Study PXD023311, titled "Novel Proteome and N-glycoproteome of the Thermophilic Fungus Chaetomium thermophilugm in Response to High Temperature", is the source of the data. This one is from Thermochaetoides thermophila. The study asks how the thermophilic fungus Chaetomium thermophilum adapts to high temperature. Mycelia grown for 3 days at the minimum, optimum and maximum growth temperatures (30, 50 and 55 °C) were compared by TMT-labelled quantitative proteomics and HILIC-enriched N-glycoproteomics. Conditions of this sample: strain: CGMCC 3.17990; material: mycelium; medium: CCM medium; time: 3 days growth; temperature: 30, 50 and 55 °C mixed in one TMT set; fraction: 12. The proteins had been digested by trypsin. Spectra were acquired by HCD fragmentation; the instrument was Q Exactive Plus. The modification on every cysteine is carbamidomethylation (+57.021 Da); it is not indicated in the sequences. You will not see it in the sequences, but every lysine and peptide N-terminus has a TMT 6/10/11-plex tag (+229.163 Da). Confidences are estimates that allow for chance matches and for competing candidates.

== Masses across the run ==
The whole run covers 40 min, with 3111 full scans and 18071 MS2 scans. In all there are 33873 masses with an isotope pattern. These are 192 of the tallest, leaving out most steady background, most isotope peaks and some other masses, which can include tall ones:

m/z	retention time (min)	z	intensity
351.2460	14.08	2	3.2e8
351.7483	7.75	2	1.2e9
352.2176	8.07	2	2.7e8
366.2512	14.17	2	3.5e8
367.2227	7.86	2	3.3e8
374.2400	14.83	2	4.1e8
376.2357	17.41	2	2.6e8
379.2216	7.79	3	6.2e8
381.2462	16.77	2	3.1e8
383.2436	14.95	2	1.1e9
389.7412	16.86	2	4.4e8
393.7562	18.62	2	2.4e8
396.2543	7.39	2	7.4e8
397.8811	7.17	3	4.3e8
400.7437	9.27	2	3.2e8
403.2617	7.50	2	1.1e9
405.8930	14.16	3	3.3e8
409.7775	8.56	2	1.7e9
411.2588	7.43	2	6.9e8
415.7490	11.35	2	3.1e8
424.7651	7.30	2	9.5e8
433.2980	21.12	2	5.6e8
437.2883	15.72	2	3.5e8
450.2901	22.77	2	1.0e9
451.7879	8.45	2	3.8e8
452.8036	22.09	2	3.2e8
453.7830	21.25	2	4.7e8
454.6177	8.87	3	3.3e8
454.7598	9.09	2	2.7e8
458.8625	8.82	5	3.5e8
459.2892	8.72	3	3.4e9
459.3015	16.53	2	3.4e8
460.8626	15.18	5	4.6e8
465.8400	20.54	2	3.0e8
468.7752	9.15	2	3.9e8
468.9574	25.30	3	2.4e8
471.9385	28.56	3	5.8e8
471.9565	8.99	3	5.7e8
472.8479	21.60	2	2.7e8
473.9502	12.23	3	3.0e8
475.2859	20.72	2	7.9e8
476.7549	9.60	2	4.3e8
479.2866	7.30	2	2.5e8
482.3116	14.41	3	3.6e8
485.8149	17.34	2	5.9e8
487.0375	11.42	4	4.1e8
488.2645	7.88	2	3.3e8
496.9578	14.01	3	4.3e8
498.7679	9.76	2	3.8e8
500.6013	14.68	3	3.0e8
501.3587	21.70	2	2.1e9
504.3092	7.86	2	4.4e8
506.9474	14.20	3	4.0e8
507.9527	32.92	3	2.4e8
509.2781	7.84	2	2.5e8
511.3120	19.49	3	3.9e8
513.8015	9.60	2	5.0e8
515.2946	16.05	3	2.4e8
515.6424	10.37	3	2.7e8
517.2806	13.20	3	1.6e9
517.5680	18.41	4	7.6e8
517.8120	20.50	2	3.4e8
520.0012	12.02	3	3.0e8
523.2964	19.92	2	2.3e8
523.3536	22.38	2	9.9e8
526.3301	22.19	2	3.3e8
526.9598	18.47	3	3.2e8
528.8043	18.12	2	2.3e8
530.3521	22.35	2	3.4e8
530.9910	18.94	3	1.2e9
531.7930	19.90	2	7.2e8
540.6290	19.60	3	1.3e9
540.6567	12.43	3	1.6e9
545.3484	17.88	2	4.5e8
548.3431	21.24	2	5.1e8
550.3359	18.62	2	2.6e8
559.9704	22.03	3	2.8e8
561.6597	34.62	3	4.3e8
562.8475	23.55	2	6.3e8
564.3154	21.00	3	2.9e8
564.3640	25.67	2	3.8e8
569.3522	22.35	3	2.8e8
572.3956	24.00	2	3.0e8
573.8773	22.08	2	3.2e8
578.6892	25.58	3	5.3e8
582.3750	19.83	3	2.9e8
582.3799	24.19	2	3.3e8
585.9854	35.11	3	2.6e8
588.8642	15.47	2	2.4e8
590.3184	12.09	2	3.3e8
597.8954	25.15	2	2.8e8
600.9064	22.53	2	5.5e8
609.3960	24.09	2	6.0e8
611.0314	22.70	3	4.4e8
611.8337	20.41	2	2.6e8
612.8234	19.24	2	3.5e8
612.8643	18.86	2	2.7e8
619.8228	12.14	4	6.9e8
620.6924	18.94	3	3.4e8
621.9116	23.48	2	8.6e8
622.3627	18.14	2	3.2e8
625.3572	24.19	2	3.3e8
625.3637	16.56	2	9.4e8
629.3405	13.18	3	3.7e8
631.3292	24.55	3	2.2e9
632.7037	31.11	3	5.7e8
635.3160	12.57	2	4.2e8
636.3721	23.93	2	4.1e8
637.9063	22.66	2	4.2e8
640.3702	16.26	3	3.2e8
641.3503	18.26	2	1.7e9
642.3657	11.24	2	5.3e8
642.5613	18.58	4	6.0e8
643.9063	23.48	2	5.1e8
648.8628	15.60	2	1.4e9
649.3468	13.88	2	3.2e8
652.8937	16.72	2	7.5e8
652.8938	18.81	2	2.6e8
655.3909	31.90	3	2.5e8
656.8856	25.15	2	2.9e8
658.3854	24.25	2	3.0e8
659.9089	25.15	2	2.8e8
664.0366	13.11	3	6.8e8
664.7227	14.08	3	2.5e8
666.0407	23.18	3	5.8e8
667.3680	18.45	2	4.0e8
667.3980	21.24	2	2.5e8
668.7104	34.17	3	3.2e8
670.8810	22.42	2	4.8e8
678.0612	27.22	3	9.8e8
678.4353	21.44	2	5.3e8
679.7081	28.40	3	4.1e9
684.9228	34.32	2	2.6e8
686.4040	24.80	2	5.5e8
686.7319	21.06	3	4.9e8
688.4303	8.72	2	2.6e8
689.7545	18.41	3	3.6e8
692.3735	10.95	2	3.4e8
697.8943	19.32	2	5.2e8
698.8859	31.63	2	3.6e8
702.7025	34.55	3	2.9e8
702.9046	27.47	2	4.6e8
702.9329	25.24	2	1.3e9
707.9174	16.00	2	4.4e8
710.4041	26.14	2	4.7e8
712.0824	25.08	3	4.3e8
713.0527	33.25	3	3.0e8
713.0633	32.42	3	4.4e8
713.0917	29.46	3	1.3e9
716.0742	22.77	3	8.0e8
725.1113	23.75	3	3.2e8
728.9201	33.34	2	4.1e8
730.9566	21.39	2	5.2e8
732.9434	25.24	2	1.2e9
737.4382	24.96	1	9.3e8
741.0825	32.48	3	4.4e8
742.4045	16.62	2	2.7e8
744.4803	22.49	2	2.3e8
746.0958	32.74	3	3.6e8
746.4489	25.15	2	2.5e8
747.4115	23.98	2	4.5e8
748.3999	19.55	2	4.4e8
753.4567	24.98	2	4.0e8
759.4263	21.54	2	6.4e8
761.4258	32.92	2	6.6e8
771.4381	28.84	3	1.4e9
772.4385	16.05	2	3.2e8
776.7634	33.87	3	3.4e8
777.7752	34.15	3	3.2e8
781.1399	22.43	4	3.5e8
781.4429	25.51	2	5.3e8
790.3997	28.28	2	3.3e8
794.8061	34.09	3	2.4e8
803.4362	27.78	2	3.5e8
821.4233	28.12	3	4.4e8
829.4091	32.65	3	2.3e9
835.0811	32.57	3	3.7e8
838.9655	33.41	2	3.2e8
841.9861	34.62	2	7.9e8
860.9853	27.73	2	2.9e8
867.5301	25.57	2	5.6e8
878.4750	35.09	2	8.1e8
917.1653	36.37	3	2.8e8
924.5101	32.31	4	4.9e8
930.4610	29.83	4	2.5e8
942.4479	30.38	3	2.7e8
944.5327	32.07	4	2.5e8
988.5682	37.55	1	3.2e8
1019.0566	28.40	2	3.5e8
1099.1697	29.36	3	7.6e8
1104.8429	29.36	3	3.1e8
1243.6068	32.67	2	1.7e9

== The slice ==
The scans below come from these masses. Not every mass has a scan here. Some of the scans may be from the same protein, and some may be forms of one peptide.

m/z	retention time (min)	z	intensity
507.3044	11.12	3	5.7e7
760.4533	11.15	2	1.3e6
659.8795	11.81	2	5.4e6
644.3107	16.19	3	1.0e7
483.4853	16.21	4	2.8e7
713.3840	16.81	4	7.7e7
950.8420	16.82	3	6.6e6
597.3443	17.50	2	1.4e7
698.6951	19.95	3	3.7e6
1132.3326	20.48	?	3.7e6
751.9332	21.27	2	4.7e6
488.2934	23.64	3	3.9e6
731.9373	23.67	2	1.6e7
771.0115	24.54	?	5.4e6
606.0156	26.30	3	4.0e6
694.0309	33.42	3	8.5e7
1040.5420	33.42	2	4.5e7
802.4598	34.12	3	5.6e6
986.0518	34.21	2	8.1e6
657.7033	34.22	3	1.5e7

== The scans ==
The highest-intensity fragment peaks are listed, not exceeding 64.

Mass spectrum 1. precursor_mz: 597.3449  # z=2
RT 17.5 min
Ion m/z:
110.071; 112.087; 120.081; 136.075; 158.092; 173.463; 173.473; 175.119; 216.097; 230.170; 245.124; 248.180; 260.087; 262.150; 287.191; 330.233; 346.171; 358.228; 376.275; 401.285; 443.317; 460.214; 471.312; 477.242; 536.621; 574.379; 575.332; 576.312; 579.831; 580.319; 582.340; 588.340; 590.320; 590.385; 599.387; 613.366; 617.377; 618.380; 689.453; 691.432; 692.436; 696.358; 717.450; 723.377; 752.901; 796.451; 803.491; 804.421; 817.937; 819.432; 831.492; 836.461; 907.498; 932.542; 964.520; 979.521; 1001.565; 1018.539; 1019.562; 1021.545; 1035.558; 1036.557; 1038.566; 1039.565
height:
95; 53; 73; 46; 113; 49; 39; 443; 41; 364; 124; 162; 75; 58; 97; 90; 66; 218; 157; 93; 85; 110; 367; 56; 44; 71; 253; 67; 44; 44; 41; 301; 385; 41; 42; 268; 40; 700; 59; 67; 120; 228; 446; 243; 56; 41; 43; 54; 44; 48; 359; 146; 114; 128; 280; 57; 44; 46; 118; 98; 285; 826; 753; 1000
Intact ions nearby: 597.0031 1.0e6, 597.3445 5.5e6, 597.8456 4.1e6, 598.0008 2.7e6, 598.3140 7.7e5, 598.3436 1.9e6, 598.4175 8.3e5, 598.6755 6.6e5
Annotation:
175.119 y1
262.150 y2
477.242 y4
576.312 y5
723.377 y6
836.461 y7
907.498 y8
287.191 b1
358.228 b2
471.312 b3
618.380 b4
717.450 b5
831.492 b6
932.542 b7
1019.562 b8
158.092 y1-17
245.124 y2-17
346.171 y3-17
460.214 y4-17
819.432 y7-17
1001.565 b8-18
330.233 a2
443.317 a3
590.385 a4
689.453 a5
803.491 a6
588.340 prec-18(2+)
216.097 int. NT
112.087 imm R-17
120.081 imm F
230.170 cleaved tag
Peptide call: GAIFVNTSR, probability 0.99
Source protein: D-isomer specific 2-hydroxyacid dehydrogenase NAD-binding domain-containing protein (CTHT_0073900, G0SHZ2, Chaetomium thermophilum)

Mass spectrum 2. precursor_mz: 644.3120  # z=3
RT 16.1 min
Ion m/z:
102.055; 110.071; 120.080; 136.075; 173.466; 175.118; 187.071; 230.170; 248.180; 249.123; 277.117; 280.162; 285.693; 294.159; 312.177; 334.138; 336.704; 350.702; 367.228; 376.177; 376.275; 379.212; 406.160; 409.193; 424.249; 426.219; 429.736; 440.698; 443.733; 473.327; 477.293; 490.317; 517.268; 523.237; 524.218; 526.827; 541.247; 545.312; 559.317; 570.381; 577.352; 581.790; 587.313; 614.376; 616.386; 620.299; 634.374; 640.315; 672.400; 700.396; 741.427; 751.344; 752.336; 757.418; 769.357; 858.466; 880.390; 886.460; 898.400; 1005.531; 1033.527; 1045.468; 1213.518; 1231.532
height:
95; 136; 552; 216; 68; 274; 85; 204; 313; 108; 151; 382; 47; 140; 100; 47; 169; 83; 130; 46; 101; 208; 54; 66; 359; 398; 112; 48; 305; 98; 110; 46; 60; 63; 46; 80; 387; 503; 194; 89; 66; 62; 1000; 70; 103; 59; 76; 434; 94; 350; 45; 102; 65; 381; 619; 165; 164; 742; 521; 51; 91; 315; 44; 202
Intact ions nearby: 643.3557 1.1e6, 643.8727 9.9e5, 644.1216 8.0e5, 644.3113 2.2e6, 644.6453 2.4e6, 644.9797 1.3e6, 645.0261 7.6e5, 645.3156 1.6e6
Annotation:
175.118 y1
312.177 y2
426.219 y3
541.247 y4
640.315 y5
769.357 y6
898.400 y7
1045.468 y8
523.237 y8(2+)
1231.532 y10
367.228 b1
424.249 b2
587.313 b3
294.159 b3(2+)
700.396 b4
350.702 b4(2+)
757.418 b5
379.212 b5(2+)
886.460 b6
443.733 b6(2+)
1033.527 b7
517.268 b7(2+)
581.790 b8(2+)
409.193 y3-17
524.218 y4-17
751.344 y6-18
752.336 y6-17
376.177 y6-18(2+)
880.390 y7-18
440.698 y7-18(2+)
1213.518 y10-18
559.317 a3
672.400 a4
858.466 a6
1005.531 a7
187.071 int. GE
249.123 int. EF-28
277.117 int. EF
334.138 int. GEF
406.160 int. EFE
102.055 imm E
110.071 imm H
120.080 imm F
136.075 imm Y
230.170 cleaved tag
Peptide call: HGYIGEFEEVDNHR, probability 0.99
Source protein: 40S ribosomal protein S22-like protein (CTHT_0070090, G0SHI0, Chaetomium thermophilum)

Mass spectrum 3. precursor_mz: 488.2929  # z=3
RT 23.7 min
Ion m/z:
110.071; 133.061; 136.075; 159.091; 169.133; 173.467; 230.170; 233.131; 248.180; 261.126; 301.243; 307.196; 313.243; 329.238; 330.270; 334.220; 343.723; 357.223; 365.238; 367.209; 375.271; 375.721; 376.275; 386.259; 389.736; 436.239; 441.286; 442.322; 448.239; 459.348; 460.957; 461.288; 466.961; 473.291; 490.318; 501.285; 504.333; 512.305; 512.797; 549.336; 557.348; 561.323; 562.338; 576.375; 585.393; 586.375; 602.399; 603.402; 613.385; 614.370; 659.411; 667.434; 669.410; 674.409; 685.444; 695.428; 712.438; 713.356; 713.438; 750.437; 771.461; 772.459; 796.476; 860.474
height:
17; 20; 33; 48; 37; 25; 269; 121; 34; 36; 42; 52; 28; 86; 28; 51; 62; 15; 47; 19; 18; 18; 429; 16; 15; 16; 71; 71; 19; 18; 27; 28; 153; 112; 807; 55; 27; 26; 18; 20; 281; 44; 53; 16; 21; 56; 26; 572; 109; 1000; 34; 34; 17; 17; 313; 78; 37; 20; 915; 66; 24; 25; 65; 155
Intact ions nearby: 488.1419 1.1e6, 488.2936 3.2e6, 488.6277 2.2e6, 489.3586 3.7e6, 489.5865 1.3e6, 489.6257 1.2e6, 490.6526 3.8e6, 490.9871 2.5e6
Annotation:
376.275 y1
490.318 y2
603.402 y3
750.437 y4
375.721 y4(2+)
329.238 b1
442.322 b2
557.348 b3
614.370 b4
713.438 b5
860.474 b6
473.291 y2-17
585.393 y3-18
586.375 y3-17
343.723 y4-64(2+)
367.209 y4-17(2+)
695.428 b5-18
796.476 b6-64
301.243 a1
685.444 a5
466.961 prec-64(3+)
233.131 int. M(ox)L-28
261.126 int. M(ox)L
230.170 cleaved tag
Peptide call: VLDGVM(ox)LNK, probability 0.99
Source protein: T-complex protein 1 subunit gamma (CTHT_0002430, G0RZC0, Chaetomium thermophilum)

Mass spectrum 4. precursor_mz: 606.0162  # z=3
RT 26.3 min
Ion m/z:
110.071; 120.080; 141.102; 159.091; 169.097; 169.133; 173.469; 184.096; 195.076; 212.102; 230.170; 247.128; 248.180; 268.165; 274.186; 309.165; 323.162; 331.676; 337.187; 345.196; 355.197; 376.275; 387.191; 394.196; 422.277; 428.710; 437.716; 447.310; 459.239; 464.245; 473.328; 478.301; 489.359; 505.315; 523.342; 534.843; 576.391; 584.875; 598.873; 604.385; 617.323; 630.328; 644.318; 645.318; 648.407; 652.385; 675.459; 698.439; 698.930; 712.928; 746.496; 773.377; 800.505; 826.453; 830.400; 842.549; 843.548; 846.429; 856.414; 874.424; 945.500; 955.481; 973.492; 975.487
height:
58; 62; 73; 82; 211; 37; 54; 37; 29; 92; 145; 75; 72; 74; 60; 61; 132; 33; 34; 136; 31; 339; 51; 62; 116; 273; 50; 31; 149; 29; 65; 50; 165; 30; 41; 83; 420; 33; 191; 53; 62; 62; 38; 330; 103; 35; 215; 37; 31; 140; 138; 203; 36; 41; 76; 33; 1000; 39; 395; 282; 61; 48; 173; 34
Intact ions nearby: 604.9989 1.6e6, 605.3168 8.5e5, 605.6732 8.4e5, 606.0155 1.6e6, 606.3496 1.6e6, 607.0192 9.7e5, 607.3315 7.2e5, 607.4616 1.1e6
Annotation:
376.275 y1
489.359 y2
576.391 y3
675.459 y4
746.496 y5
843.548 y6
422.277 y6(2+)
345.196 b1
459.239 b3
645.318 b4
773.377 b5
874.424 b6
973.492 b7
856.414 b6-18
955.481 b7-18
617.323 a4
846.429 a6
945.500 a7
141.102 int. PA-28
169.097 int. PA
268.165 int. VPA
355.197 int. PAVS
159.091 imm W
230.170 cleaved tag
Peptide call: N(deam)GGWQTVPAVSLK, probability 0.99
Source protein: D-isomer specific 2-hydroxyacid dehydrogenase NAD-binding domain-containing protein (CTHT_0073900, G0SHZ2, Chaetomium thermophilum)

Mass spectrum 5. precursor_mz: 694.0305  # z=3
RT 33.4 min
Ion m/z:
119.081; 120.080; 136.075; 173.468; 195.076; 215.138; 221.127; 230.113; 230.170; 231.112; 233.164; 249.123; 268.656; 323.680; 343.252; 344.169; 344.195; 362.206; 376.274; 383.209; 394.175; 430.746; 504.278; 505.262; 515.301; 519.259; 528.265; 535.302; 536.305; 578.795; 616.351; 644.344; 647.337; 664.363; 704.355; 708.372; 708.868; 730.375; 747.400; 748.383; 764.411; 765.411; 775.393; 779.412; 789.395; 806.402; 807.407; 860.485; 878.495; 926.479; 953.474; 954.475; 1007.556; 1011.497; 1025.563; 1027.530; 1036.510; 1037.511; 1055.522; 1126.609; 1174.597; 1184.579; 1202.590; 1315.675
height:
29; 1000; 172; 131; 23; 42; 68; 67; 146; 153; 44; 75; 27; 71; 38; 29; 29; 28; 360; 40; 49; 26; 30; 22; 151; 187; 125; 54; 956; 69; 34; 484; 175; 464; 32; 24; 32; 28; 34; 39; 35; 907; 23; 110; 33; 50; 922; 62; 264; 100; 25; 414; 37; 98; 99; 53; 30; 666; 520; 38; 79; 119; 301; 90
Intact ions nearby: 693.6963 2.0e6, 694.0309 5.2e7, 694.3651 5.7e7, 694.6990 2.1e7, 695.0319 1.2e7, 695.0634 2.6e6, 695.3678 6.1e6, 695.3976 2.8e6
Annotation:
376.274 y1
536.305 y2
268.656 y2(2+)
664.363 y3
765.411 y4
383.209 y4(2+)
878.495 y5
1025.563 y6
1126.609 y7
343.252 b1
515.301 b3
644.344 b4
807.407 b5
954.475 b6
1055.522 b7
1202.590 b8
1315.675 b9
647.337 y3-17
747.400 y4-18
748.383 y4-17
860.485 y5-18
430.746 y5-18(2+)
1007.556 y6-18
504.278 y6-18(2+)
789.395 b5-18
1037.511 b7-18
1184.579 b8-18
616.351 a4
779.412 a5
926.479 a6
1027.530 a7
1174.597 a8
215.138 int. LT
221.127 int. FT-28
230.113 int. TQ
231.112 int. FT-18
249.123 int. FT
344.195 int. TFL-18
362.206 int. TFL
120.080 imm F
136.075 imm Y
230.170 cleaved tag
Peptide call: IGDEYFTFLTQCK, probability 0.99
Source protein: T-complex protein 1 subunit gamma (CTHT_0002430, G0RZC0, Chaetomium thermophilum)

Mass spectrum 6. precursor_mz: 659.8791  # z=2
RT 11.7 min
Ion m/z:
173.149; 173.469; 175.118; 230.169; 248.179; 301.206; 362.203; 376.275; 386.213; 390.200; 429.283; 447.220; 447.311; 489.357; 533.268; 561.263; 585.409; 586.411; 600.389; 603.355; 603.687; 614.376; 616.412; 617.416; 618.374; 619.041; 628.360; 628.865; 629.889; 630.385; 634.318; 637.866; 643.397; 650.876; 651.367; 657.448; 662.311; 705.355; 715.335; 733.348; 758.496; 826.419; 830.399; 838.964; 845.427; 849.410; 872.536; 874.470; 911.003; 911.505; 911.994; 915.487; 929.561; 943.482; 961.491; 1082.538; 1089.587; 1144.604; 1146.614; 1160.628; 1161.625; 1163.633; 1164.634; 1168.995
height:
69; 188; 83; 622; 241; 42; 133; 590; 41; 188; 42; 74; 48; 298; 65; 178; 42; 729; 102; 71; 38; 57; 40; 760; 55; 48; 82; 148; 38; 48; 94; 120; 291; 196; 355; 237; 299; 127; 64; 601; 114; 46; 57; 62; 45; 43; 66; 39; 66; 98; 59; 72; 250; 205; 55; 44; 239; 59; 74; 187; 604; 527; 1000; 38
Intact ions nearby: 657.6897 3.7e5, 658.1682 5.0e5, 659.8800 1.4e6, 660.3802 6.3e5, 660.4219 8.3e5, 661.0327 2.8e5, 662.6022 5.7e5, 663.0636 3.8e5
Annotation:
376.275 y1
489.357 y2
586.411 y3
657.448 y4
758.496 y5
872.536 y6
929.561 y7
390.200 b1
447.220 b2
561.263 b3
662.311 b4
733.348 b5
830.399 b6
943.482 b7
715.335 b5-18
362.203 a1
533.268 a3
634.318 a4
705.355 a5
915.487 a7
650.876 prec-18(2+)
651.367 prec-17(2+)
230.169 cleaved tag
Peptide call: CGNTAPIK, probability 0.99
Source protein: Glutathione S-transferase kappa (CTHT_0002970, G0RZH4, Chaetomium thermophilum)

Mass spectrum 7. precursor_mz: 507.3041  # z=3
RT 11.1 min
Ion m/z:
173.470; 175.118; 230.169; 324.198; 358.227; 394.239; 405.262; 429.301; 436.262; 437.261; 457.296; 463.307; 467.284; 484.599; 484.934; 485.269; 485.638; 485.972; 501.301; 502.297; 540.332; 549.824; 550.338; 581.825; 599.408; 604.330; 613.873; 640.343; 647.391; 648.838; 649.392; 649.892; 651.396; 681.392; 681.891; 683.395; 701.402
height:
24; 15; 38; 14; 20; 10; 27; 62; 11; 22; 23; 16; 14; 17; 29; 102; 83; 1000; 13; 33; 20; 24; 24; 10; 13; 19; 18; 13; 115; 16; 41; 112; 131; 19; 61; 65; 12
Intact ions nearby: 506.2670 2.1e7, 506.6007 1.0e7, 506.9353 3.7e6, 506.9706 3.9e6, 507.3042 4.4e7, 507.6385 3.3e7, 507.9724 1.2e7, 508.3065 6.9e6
Annotation:
463.307 y2
550.338 y3
647.391 y4
324.198 y4(2+)
358.227 b1
457.296 b2
604.330 b3
437.261 b5(2+)
540.332 b3-64
429.301 a2
485.972 prec-64(3+)
501.301 prec-18(3+)
230.169 cleaved tag
Peptide call: QVM(ox)IRPSSK, probability 0.90
Source protein: 40S ribosomal protein S22-like protein (CTHT_0070090, G0SHI0, Chaetomium thermophilum)

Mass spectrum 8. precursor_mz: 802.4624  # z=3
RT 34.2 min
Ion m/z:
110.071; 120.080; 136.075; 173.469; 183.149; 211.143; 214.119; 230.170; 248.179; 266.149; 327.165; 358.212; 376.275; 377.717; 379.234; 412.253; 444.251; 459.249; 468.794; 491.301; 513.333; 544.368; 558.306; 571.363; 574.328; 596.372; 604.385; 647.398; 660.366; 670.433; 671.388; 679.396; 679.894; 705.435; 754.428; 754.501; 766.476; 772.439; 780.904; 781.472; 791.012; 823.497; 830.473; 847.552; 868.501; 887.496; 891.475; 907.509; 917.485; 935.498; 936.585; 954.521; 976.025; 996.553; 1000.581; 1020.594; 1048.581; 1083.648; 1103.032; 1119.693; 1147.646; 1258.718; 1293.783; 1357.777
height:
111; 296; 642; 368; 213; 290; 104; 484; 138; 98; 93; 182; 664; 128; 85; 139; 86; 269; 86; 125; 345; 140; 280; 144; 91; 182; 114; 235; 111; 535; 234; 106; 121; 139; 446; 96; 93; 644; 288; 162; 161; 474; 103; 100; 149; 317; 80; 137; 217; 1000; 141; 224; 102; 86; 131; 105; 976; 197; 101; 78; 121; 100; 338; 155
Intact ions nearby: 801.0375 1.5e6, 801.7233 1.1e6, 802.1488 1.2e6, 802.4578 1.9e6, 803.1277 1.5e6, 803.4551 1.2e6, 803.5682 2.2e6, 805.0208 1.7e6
Annotation:
376.275 y1
513.333 y2
660.366 y3
830.473 y5
887.496 y6
444.251 y6(2+)
1000.581 y7
1147.646 y8
574.328 y8(2+)
1357.777 y10
679.396 y10(2+)
558.306 b3
671.388 b4
772.439 b5
935.498 b6
1048.581 b7
1258.718 b9
596.372 y3-64
766.476 y5-64
823.497 y6-64
412.253 y6-64(2+)
936.585 y7-64
1083.648 y8-64
1293.783 y10-64
647.398 y10-64(2+)
754.428 b5-18
917.485 b6-18
907.509 a6
1020.594 a7
183.149 int. IP-28
211.143 int. IP
358.212 int. PIF
110.071 imm H
120.080 imm F
136.075 imm Y
230.170 cleaved tag
679.894 y10(2+) isotope
Peptide call: NVDITYIPIFLGGLM(ox)HK, probability 0.99
Source protein: Glutathione S-transferase kappa (CTHT_0002970, G0RZH4, Chaetomium thermophilum)

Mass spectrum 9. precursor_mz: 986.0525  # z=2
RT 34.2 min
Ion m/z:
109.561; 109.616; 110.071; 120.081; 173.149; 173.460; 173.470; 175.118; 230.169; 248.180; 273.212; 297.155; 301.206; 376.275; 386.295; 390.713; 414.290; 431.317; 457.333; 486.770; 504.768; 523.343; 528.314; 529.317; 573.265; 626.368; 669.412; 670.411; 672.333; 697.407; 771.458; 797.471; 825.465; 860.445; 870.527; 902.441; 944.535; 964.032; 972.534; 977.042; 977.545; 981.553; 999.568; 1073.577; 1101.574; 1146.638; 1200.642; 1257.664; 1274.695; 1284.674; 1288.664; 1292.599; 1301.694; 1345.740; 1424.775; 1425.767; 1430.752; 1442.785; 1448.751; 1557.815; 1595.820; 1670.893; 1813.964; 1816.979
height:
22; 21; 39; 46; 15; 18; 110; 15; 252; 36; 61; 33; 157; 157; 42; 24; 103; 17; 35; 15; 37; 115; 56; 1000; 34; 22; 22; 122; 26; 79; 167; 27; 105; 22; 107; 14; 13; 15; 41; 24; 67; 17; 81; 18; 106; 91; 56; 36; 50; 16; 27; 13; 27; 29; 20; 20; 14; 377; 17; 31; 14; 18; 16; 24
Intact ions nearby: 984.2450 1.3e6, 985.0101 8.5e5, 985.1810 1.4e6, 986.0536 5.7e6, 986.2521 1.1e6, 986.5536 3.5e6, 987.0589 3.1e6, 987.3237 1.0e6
Annotation:
376.275 y1
523.343 y2
670.411 y3
771.458 y4
870.527 y5
999.568 y6
1146.638 y7
1274.695 y8
1345.740 y9
1442.785 y10
1557.815 y11
1670.893 y12
301.206 b1
414.290 b2
529.317 b3
626.368 b4
697.407 b5
825.465 b6
972.534 b7
1101.574 b8
1200.642 b9
1301.694 b10
1448.751 b11
1595.820 b12
981.553 y6-18
1257.664 y8-17
1424.775 y10-18
1425.767 y10-17
1284.674 b10-17
1430.752 b11-18
273.212 a1
386.295 a2
669.412 a5
797.471 a6
944.535 a7
1073.577 a8
977.042 prec-18(2+)
977.545 prec-17(2+)
297.155 int. PAQ
573.265 int. PAQFE
672.333 int. PAQFEV
120.081 imm F
230.169 cleaved tag
Peptide call: ALDPAQFEVTFFK, probability 0.99
Source protein: D-isomer specific 2-hydroxyacid dehydrogenase NAD-binding domain-containing protein (CTHT_0073900, G0SHZ2, Chaetomium thermophilum)

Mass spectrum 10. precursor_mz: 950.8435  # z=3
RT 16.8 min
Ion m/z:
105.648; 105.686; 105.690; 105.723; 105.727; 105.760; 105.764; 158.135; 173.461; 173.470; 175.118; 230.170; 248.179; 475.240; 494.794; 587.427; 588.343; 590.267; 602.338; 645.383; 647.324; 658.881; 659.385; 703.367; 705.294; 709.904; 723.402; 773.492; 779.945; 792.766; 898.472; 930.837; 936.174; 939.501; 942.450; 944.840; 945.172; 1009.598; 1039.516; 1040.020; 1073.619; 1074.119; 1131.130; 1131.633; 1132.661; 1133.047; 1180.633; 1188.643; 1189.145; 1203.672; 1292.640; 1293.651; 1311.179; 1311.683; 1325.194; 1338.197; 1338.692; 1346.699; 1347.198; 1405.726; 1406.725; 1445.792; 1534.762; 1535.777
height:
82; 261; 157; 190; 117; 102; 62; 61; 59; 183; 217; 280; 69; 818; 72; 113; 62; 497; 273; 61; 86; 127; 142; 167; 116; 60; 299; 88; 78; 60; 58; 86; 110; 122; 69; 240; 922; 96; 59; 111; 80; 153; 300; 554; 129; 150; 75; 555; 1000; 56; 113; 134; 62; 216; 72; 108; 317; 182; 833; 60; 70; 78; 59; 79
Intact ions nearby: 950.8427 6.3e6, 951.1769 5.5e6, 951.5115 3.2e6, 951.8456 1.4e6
Annotation:
175.118 y1
475.240 y3
590.267 y4
705.294 y5
1292.640 y8
1405.726 y9
703.367 y9(2+)
1534.762 y10
1039.516 y15(2+)
587.427 b1
773.492 b3
494.794 b5(2+)
1203.672 b7
602.338 b7(2+)
658.881 b8(2+)
1445.792 b9
723.402 b9(2+)
779.945 b10(2+)
1073.619 b13(2+)
1131.130 b14(2+)
1188.643 b15(2+)
944.840 prec-18(3+)
945.172 prec-17(3+)
230.170 cleaved tag
659.385 b8(2+) isotope
1040.020 y15(2+) isotope
1074.119 b13(2+) isotope
1131.633 b14(2+) isotope
1189.145 b15(2+) isotope
1293.651 y8 isotope
1406.725 y9 isotope
1535.777 y10 isotope
Peptide call: KGESQTNIEITKEDDWNR, probability 0.99
Source protein: T-complex protein 1 subunit gamma (CTHT_0002430, G0RZC0, Chaetomium thermophilum)

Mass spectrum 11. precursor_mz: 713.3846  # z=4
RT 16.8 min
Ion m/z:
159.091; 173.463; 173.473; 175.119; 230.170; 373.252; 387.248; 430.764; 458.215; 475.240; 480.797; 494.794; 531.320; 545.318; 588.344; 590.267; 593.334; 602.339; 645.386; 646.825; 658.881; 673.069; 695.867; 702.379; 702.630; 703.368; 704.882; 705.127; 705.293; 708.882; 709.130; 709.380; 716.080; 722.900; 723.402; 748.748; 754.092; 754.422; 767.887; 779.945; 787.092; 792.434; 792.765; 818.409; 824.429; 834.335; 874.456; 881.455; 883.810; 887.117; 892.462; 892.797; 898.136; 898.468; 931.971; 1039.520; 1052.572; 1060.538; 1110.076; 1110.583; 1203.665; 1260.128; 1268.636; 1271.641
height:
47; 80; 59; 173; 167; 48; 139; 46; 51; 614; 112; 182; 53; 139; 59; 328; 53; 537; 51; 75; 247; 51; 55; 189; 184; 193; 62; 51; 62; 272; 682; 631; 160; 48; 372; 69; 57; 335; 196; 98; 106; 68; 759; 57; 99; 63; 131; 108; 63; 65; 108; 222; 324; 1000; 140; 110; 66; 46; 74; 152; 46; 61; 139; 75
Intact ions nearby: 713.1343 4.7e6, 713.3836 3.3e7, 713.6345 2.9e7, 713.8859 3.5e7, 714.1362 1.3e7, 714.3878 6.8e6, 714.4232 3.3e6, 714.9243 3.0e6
Same neutral mass as scan 10, at another charge and at about the same time. Recurring here: scan 10's b9(2+), b10(2+), y1, y3, y4, y5, y9(2+) and y15(2+).
Annotation:
175.119 y1
475.240 y3
590.267 y4
705.293 y5
834.335 y6
646.825 y8(2+)
703.368 y9(2+)
767.887 y10(2+)
824.429 y11(2+)
881.455 y12(2+)
931.971 y13(2+)
1039.520 y15(2+)
387.248 b3(2+)
430.764 b4(2+)
494.794 b5(2+)
545.318 b6(2+)
1203.665 b7
602.339 b7(2+)
658.881 b8(2+)
723.402 b9(2+)
779.945 b10(2+)
673.069 b12(3+)
716.080 b13(3+)
754.422 b14(3+)
792.765 b15(3+)
458.215 y3-17
593.334 b7-18(2+)
708.882 prec-18(4+)
709.130 prec-17(4+)
159.091 imm W
230.170 cleaved tag
709.380 prec-17(4+) isotope
Peptide call: KGESQTNIEITKEDDWNR, probability 0.99
Source protein: T-complex protein 1 subunit gamma (CTHT_0002430, G0RZC0, Chaetomium thermophilum)

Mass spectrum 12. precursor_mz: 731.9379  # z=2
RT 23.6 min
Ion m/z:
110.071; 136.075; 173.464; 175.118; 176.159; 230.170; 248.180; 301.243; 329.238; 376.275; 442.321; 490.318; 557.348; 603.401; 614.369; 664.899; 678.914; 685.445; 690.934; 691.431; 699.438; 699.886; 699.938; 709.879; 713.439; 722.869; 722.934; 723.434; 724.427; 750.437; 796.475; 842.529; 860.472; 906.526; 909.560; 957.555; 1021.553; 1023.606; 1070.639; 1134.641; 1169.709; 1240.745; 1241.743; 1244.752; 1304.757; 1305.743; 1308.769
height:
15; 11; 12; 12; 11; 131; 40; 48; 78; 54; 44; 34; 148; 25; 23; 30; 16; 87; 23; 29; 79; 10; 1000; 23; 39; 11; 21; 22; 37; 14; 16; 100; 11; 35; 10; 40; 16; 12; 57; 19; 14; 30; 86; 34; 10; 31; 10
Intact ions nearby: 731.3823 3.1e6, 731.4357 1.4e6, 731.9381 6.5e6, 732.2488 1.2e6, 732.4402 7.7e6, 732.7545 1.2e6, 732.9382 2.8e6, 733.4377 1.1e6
Same neutral mass as scan 3, at another charge and at about the same time. Shared peaks include scan 3's b3, b4, b5, b6, y1, y2, y3 and y4.
Annotation:
376.275 y1
490.318 y2
603.401 y3
750.437 y4
906.526 y6
1021.553 y7
1134.641 y8
329.238 b1
442.321 b2
557.348 b3
614.369 b4
713.439 b5
860.472 b6
842.529 y6-64
957.555 y7-64
1070.639 y8-64
796.475 b6-64
909.560 b7-64
1023.606 b8-64
301.243 a1
685.445 a5
699.938 prec-64(2+)
722.934 prec-18(2+)
230.170 cleaved tag
723.434 prec-18(2+) isotope
Peptide call: VLDGVM(ox)LNK, probability 0.99
Source protein: T-complex protein 1 subunit gamma (CTHT_0002430, G0RZC0, Chaetomium thermophilum)

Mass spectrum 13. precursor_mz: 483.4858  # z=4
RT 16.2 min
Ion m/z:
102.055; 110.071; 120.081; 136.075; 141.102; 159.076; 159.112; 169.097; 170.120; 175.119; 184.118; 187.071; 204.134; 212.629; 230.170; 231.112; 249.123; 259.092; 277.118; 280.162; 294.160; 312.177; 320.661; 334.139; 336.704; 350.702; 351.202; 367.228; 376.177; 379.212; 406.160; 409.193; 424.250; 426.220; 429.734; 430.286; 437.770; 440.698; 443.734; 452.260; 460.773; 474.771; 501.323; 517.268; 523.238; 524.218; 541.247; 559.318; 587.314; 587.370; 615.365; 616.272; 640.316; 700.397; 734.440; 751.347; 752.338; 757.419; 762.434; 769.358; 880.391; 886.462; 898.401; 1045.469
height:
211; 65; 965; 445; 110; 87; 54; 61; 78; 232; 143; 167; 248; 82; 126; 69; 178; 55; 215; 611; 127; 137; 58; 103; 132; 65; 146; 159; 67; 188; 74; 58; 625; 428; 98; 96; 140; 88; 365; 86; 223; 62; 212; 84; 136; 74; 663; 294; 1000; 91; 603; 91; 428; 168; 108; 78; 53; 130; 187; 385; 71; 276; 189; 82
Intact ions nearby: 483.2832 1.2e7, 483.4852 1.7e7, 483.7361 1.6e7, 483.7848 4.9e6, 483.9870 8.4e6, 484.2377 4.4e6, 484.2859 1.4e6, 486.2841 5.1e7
The same neutral mass as scan 2, at another charge and at about the same time. Recurring here: that scan's y2, y3, y4, y5, y6, y7, y8 and y8(2+).
Annotation:
175.119 y1
312.177 y2
426.220 y3
541.247 y4
640.316 y5
320.661 y5(2+)
769.358 y6
898.401 y7
1045.469 y8
523.238 y8(2+)
616.272 y10(2+)
367.228 b1
184.118 b1(2+)
424.250 b2
212.629 b2(2+)
587.314 b3
294.160 b3(2+)
700.397 b4
350.702 b4(2+)
757.419 b5
379.212 b5(2+)
886.462 b6
443.734 b6(2+)
517.268 b7(2+)
409.193 y3-17
524.218 y4-17
751.347 y6-18
752.338 y6-17
376.177 y6-18(2+)
880.391 y7-18
440.698 y7-18(2+)
559.318 a3
159.076 int. GE-28
187.071 int. GE
249.123 int. EF-28
259.092 int. EE
277.118 int. EF
334.139 int. GEF
406.160 int. EFE
102.055 imm E
110.071 imm H
120.081 imm F
136.075 imm Y
230.170 cleaved tag
Peptide call: HGYIGEFEEVDNHR, probability 0.99
Source protein: 40S ribosomal protein S22-like protein (CTHT_0070090, G0SHI0, Chaetomium thermophilum)

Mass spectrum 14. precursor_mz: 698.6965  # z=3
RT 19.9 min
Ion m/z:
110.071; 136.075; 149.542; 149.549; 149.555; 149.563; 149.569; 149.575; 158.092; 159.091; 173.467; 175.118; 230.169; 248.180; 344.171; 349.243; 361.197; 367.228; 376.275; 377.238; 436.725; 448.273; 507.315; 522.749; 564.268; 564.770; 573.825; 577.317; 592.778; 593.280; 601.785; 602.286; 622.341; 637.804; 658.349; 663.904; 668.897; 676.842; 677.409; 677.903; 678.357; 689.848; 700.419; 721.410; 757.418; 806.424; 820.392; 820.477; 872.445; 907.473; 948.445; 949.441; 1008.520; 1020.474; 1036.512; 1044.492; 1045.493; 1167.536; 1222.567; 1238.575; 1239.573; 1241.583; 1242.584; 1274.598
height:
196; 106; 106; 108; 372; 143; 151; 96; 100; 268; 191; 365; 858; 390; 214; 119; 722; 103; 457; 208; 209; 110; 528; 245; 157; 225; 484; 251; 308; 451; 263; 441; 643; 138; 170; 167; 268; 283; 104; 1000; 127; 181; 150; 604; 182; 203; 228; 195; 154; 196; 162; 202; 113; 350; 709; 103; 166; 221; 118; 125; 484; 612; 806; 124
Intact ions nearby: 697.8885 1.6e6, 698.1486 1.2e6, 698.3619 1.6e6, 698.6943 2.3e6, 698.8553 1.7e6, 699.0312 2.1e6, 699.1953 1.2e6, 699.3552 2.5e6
Annotation:
376.275 y1
507.315 y2
622.341 y3
721.410 y4
820.477 y5
367.228 b1
658.349 b4
757.418 b5
872.445 b6
436.725 b6(2+)
1044.492 b8
522.749 b8(2+)
601.785 b10(2+)
564.268 b9-18(2+)
592.778 b10-18(2+)
110.071 imm H
230.169 cleaved tag
564.770 b9-18(2+) isotope
593.280 b10-18(2+) isotope
602.286 b10(2+) isotope
1045.493 b8 isotope
Peptide call: HSFGVN(deam)GDTGAVVDMK selected as M+1, probability 0.90
Source protein: T-complex protein 1 subunit gamma (CTHT_0002430, G0RZC0, Chaetomium thermophilum)

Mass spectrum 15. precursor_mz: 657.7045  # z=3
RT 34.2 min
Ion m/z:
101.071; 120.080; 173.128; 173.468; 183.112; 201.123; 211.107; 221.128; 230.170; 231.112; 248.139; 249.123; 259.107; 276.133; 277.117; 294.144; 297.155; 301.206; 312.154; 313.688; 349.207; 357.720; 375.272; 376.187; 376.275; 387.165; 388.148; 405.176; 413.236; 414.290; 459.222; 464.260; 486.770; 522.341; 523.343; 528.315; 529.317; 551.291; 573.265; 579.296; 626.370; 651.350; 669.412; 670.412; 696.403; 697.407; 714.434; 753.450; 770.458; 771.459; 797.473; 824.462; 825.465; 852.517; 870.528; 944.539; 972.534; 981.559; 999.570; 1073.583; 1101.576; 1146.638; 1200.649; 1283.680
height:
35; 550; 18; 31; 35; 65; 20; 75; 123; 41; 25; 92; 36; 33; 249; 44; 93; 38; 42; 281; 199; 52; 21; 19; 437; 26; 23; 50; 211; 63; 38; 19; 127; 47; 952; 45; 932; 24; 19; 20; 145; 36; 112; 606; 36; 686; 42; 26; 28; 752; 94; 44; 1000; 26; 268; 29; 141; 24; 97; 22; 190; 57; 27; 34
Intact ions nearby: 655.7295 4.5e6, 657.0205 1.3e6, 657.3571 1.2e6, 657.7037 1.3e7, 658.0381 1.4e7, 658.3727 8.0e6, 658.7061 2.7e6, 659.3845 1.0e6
The same neutral mass as scan 9, at another charge and at about the same time. Shared peaks include scan 9's b9, y1, y2, y3, y4, y5, y6 and y7.
Annotation:
376.275 y1
523.343 y2
670.412 y3
771.459 y4
870.528 y5
999.570 y6
1146.638 y7
301.206 b1
414.290 b2
529.317 b3
626.370 b4
697.407 b5
825.465 b6
972.534 b7
1101.576 b8
1200.649 b9
753.450 y4-18
852.517 y5-18
981.559 y6-18
1283.680 b10-18
669.412 a5
797.473 a6
944.539 a7
1073.583 a8
173.128 int. VT-28
183.112 int. VT-18
201.123 int. VT
221.128 int. TF-28
231.112 int. TF-18
248.139 int. QF-28
249.123 int. TF
259.107 int. FE-18
276.133 int. QF
277.117 int. FE
297.155 int. PAQ
376.187 int. FEV
387.165 int. QFE-18
405.176 int. QFE
573.265 int. PAQFE
101.071 imm Q
120.080 imm F
230.170 cleaved tag
Peptide call: ALDPAQFEVTFFK, probability 0.99
Source protein: D-isomer specific 2-hydroxyacid dehydrogenase NAD-binding domain-containing protein (CTHT_0073900, G0SHZ2, Chaetomium thermophilum)

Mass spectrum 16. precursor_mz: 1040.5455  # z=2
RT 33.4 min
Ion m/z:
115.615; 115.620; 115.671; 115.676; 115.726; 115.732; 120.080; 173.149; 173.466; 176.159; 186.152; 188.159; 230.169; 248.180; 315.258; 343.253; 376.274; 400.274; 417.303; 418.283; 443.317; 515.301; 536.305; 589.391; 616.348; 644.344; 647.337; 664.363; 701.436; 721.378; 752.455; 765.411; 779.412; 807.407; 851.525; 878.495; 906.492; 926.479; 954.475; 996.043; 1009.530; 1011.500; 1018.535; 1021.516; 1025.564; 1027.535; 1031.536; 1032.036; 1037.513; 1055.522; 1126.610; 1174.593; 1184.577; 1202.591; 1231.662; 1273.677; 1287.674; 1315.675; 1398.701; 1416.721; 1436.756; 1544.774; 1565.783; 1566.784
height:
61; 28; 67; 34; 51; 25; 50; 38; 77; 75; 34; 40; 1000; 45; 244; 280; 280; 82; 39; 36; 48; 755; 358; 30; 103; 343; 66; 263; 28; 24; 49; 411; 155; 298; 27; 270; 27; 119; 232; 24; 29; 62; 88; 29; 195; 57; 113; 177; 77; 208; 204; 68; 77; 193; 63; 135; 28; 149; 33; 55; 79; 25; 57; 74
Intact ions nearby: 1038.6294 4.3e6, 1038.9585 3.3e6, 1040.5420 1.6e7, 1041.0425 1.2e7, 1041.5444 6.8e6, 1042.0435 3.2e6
Same neutral mass as scan 5, in a different charge state and at about the same time. Shared peaks include that scan's b9, y1, y2, y3, y4, y5, y6 and y7.
Annotation:
376.274 y1
536.305 y2
664.363 y3
765.411 y4
878.495 y5
1025.564 y6
1126.610 y7
1273.677 y8
1565.783 y10
343.253 b1
400.274 b2
515.301 b3
644.344 b4
807.407 b5
954.475 b6
1055.522 b7
1202.591 b8
1315.675 b9
1416.721 b10
1544.774 b11
647.337 y3-17
1037.513 b7-18
1184.577 b8-18
1398.701 b10-18
315.258 a1
616.348 a4
779.412 a5
926.479 a6
1174.593 a8
1287.674 a9
1031.536 prec-18(2+)
1032.036 prec-17(2+)
120.080 imm F
230.169 cleaved tag
1566.784 y10 isotope
Peptide call: IGDEYFTFLTQCK, probability 0.99
Source protein: T-complex protein 1 subunit gamma (CTHT_0002430, G0RZC0, Chaetomium thermophilum)

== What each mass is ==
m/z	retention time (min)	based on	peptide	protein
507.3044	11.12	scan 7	QVM(ox)IRPSSK	40S ribosomal protein S22-like protein (G0SHI0)
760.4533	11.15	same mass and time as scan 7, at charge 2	QVM(ox)IRPSSK	40S ribosomal protein S22-like protein (G0SHI0)
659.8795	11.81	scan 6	CGNTAPIK	Glutathione S-transferase kappa (G0RZH4)
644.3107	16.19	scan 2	HGYIGEFEEVDNHR	40S ribosomal protein S22-like protein (G0SHI0)
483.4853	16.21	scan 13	HGYIGEFEEVDNHR	40S ribosomal protein S22-like protein (G0SHI0)
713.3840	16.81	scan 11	KGESQTNIEITKEDDWNR	T-complex protein 1 subunit gamma (G0RZC0)
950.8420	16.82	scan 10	KGESQTNIEITKEDDWNR	T-complex protein 1 subunit gamma (G0RZC0)
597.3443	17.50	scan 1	GAIFVNTSR	D-isomer specific 2-hydroxyacid dehydrogenase NAD-binding domain-containing protein (G0SHZ2)
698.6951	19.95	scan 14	HSFGVN(deam)GDTGAVVDMK selected as M+1	T-complex protein 1 subunit gamma (G0RZC0)
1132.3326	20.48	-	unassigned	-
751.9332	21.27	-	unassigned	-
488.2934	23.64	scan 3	VLDGVM(ox)LNK	T-complex protein 1 subunit gamma (G0RZC0)
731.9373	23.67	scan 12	VLDGVM(ox)LNK	T-complex protein 1 subunit gamma (G0RZC0)
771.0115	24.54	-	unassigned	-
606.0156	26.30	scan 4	N(deam)GGWQTVPAVSLK	D-isomer specific 2-hydroxyacid dehydrogenase NAD-binding domain-containing protein (G0SHZ2)
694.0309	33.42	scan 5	IGDEYFTFLTQCK	T-complex protein 1 subunit gamma (G0RZC0)
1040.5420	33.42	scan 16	IGDEYFTFLTQCK	T-complex protein 1 subunit gamma (G0RZC0)
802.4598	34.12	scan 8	NVDITYIPIFLGGLM(ox)HK	Glutathione S-transferase kappa (G0RZH4)
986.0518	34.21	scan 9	ALDPAQFEVTFFK	D-isomer specific 2-hydroxyacid dehydrogenase NAD-binding domain-containing protein (G0SHZ2)
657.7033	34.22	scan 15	ALDPAQFEVTFFK	D-isomer specific 2-hydroxyacid dehydrogenase NAD-binding domain-containing protein (G0SHZ2)

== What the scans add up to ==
- Scans 1, 4, 9 and 15: 3 peptides of D-isomer specific 2-hydroxyacid dehydrogenase NAD-binding domain-containing protein (CTHT_0073900, G0SHZ2, Chaetomium thermophilum). These scans cover residues 22-34, 149-161 and 261-269 of its 1107 residues.
- Scans 2, 7 and 13: 2 peptides of 40S ribosomal protein S22-like protein (CTHT_0070090, G0SHI0, Chaetomium thermophilum). These scans cover residues 24-32 and 44-57 of its 130 residues.
- Scans 3, 5, 10, 11, 12, 14 and 16: 4 peptides of T-complex protein 1 subunit gamma (CTHT_0002430, G0RZC0, Chaetomium thermophilum). These scans cover residues 236-244, 271-288, 377-389 and 497-512 of its 562 residues.
- Scans 6 and 8: 2 peptides of Glutathione S-transferase kappa (CTHT_0002970, G0RZH4, Chaetomium thermophilum). These scans cover residues 32-56 of its 224 residues.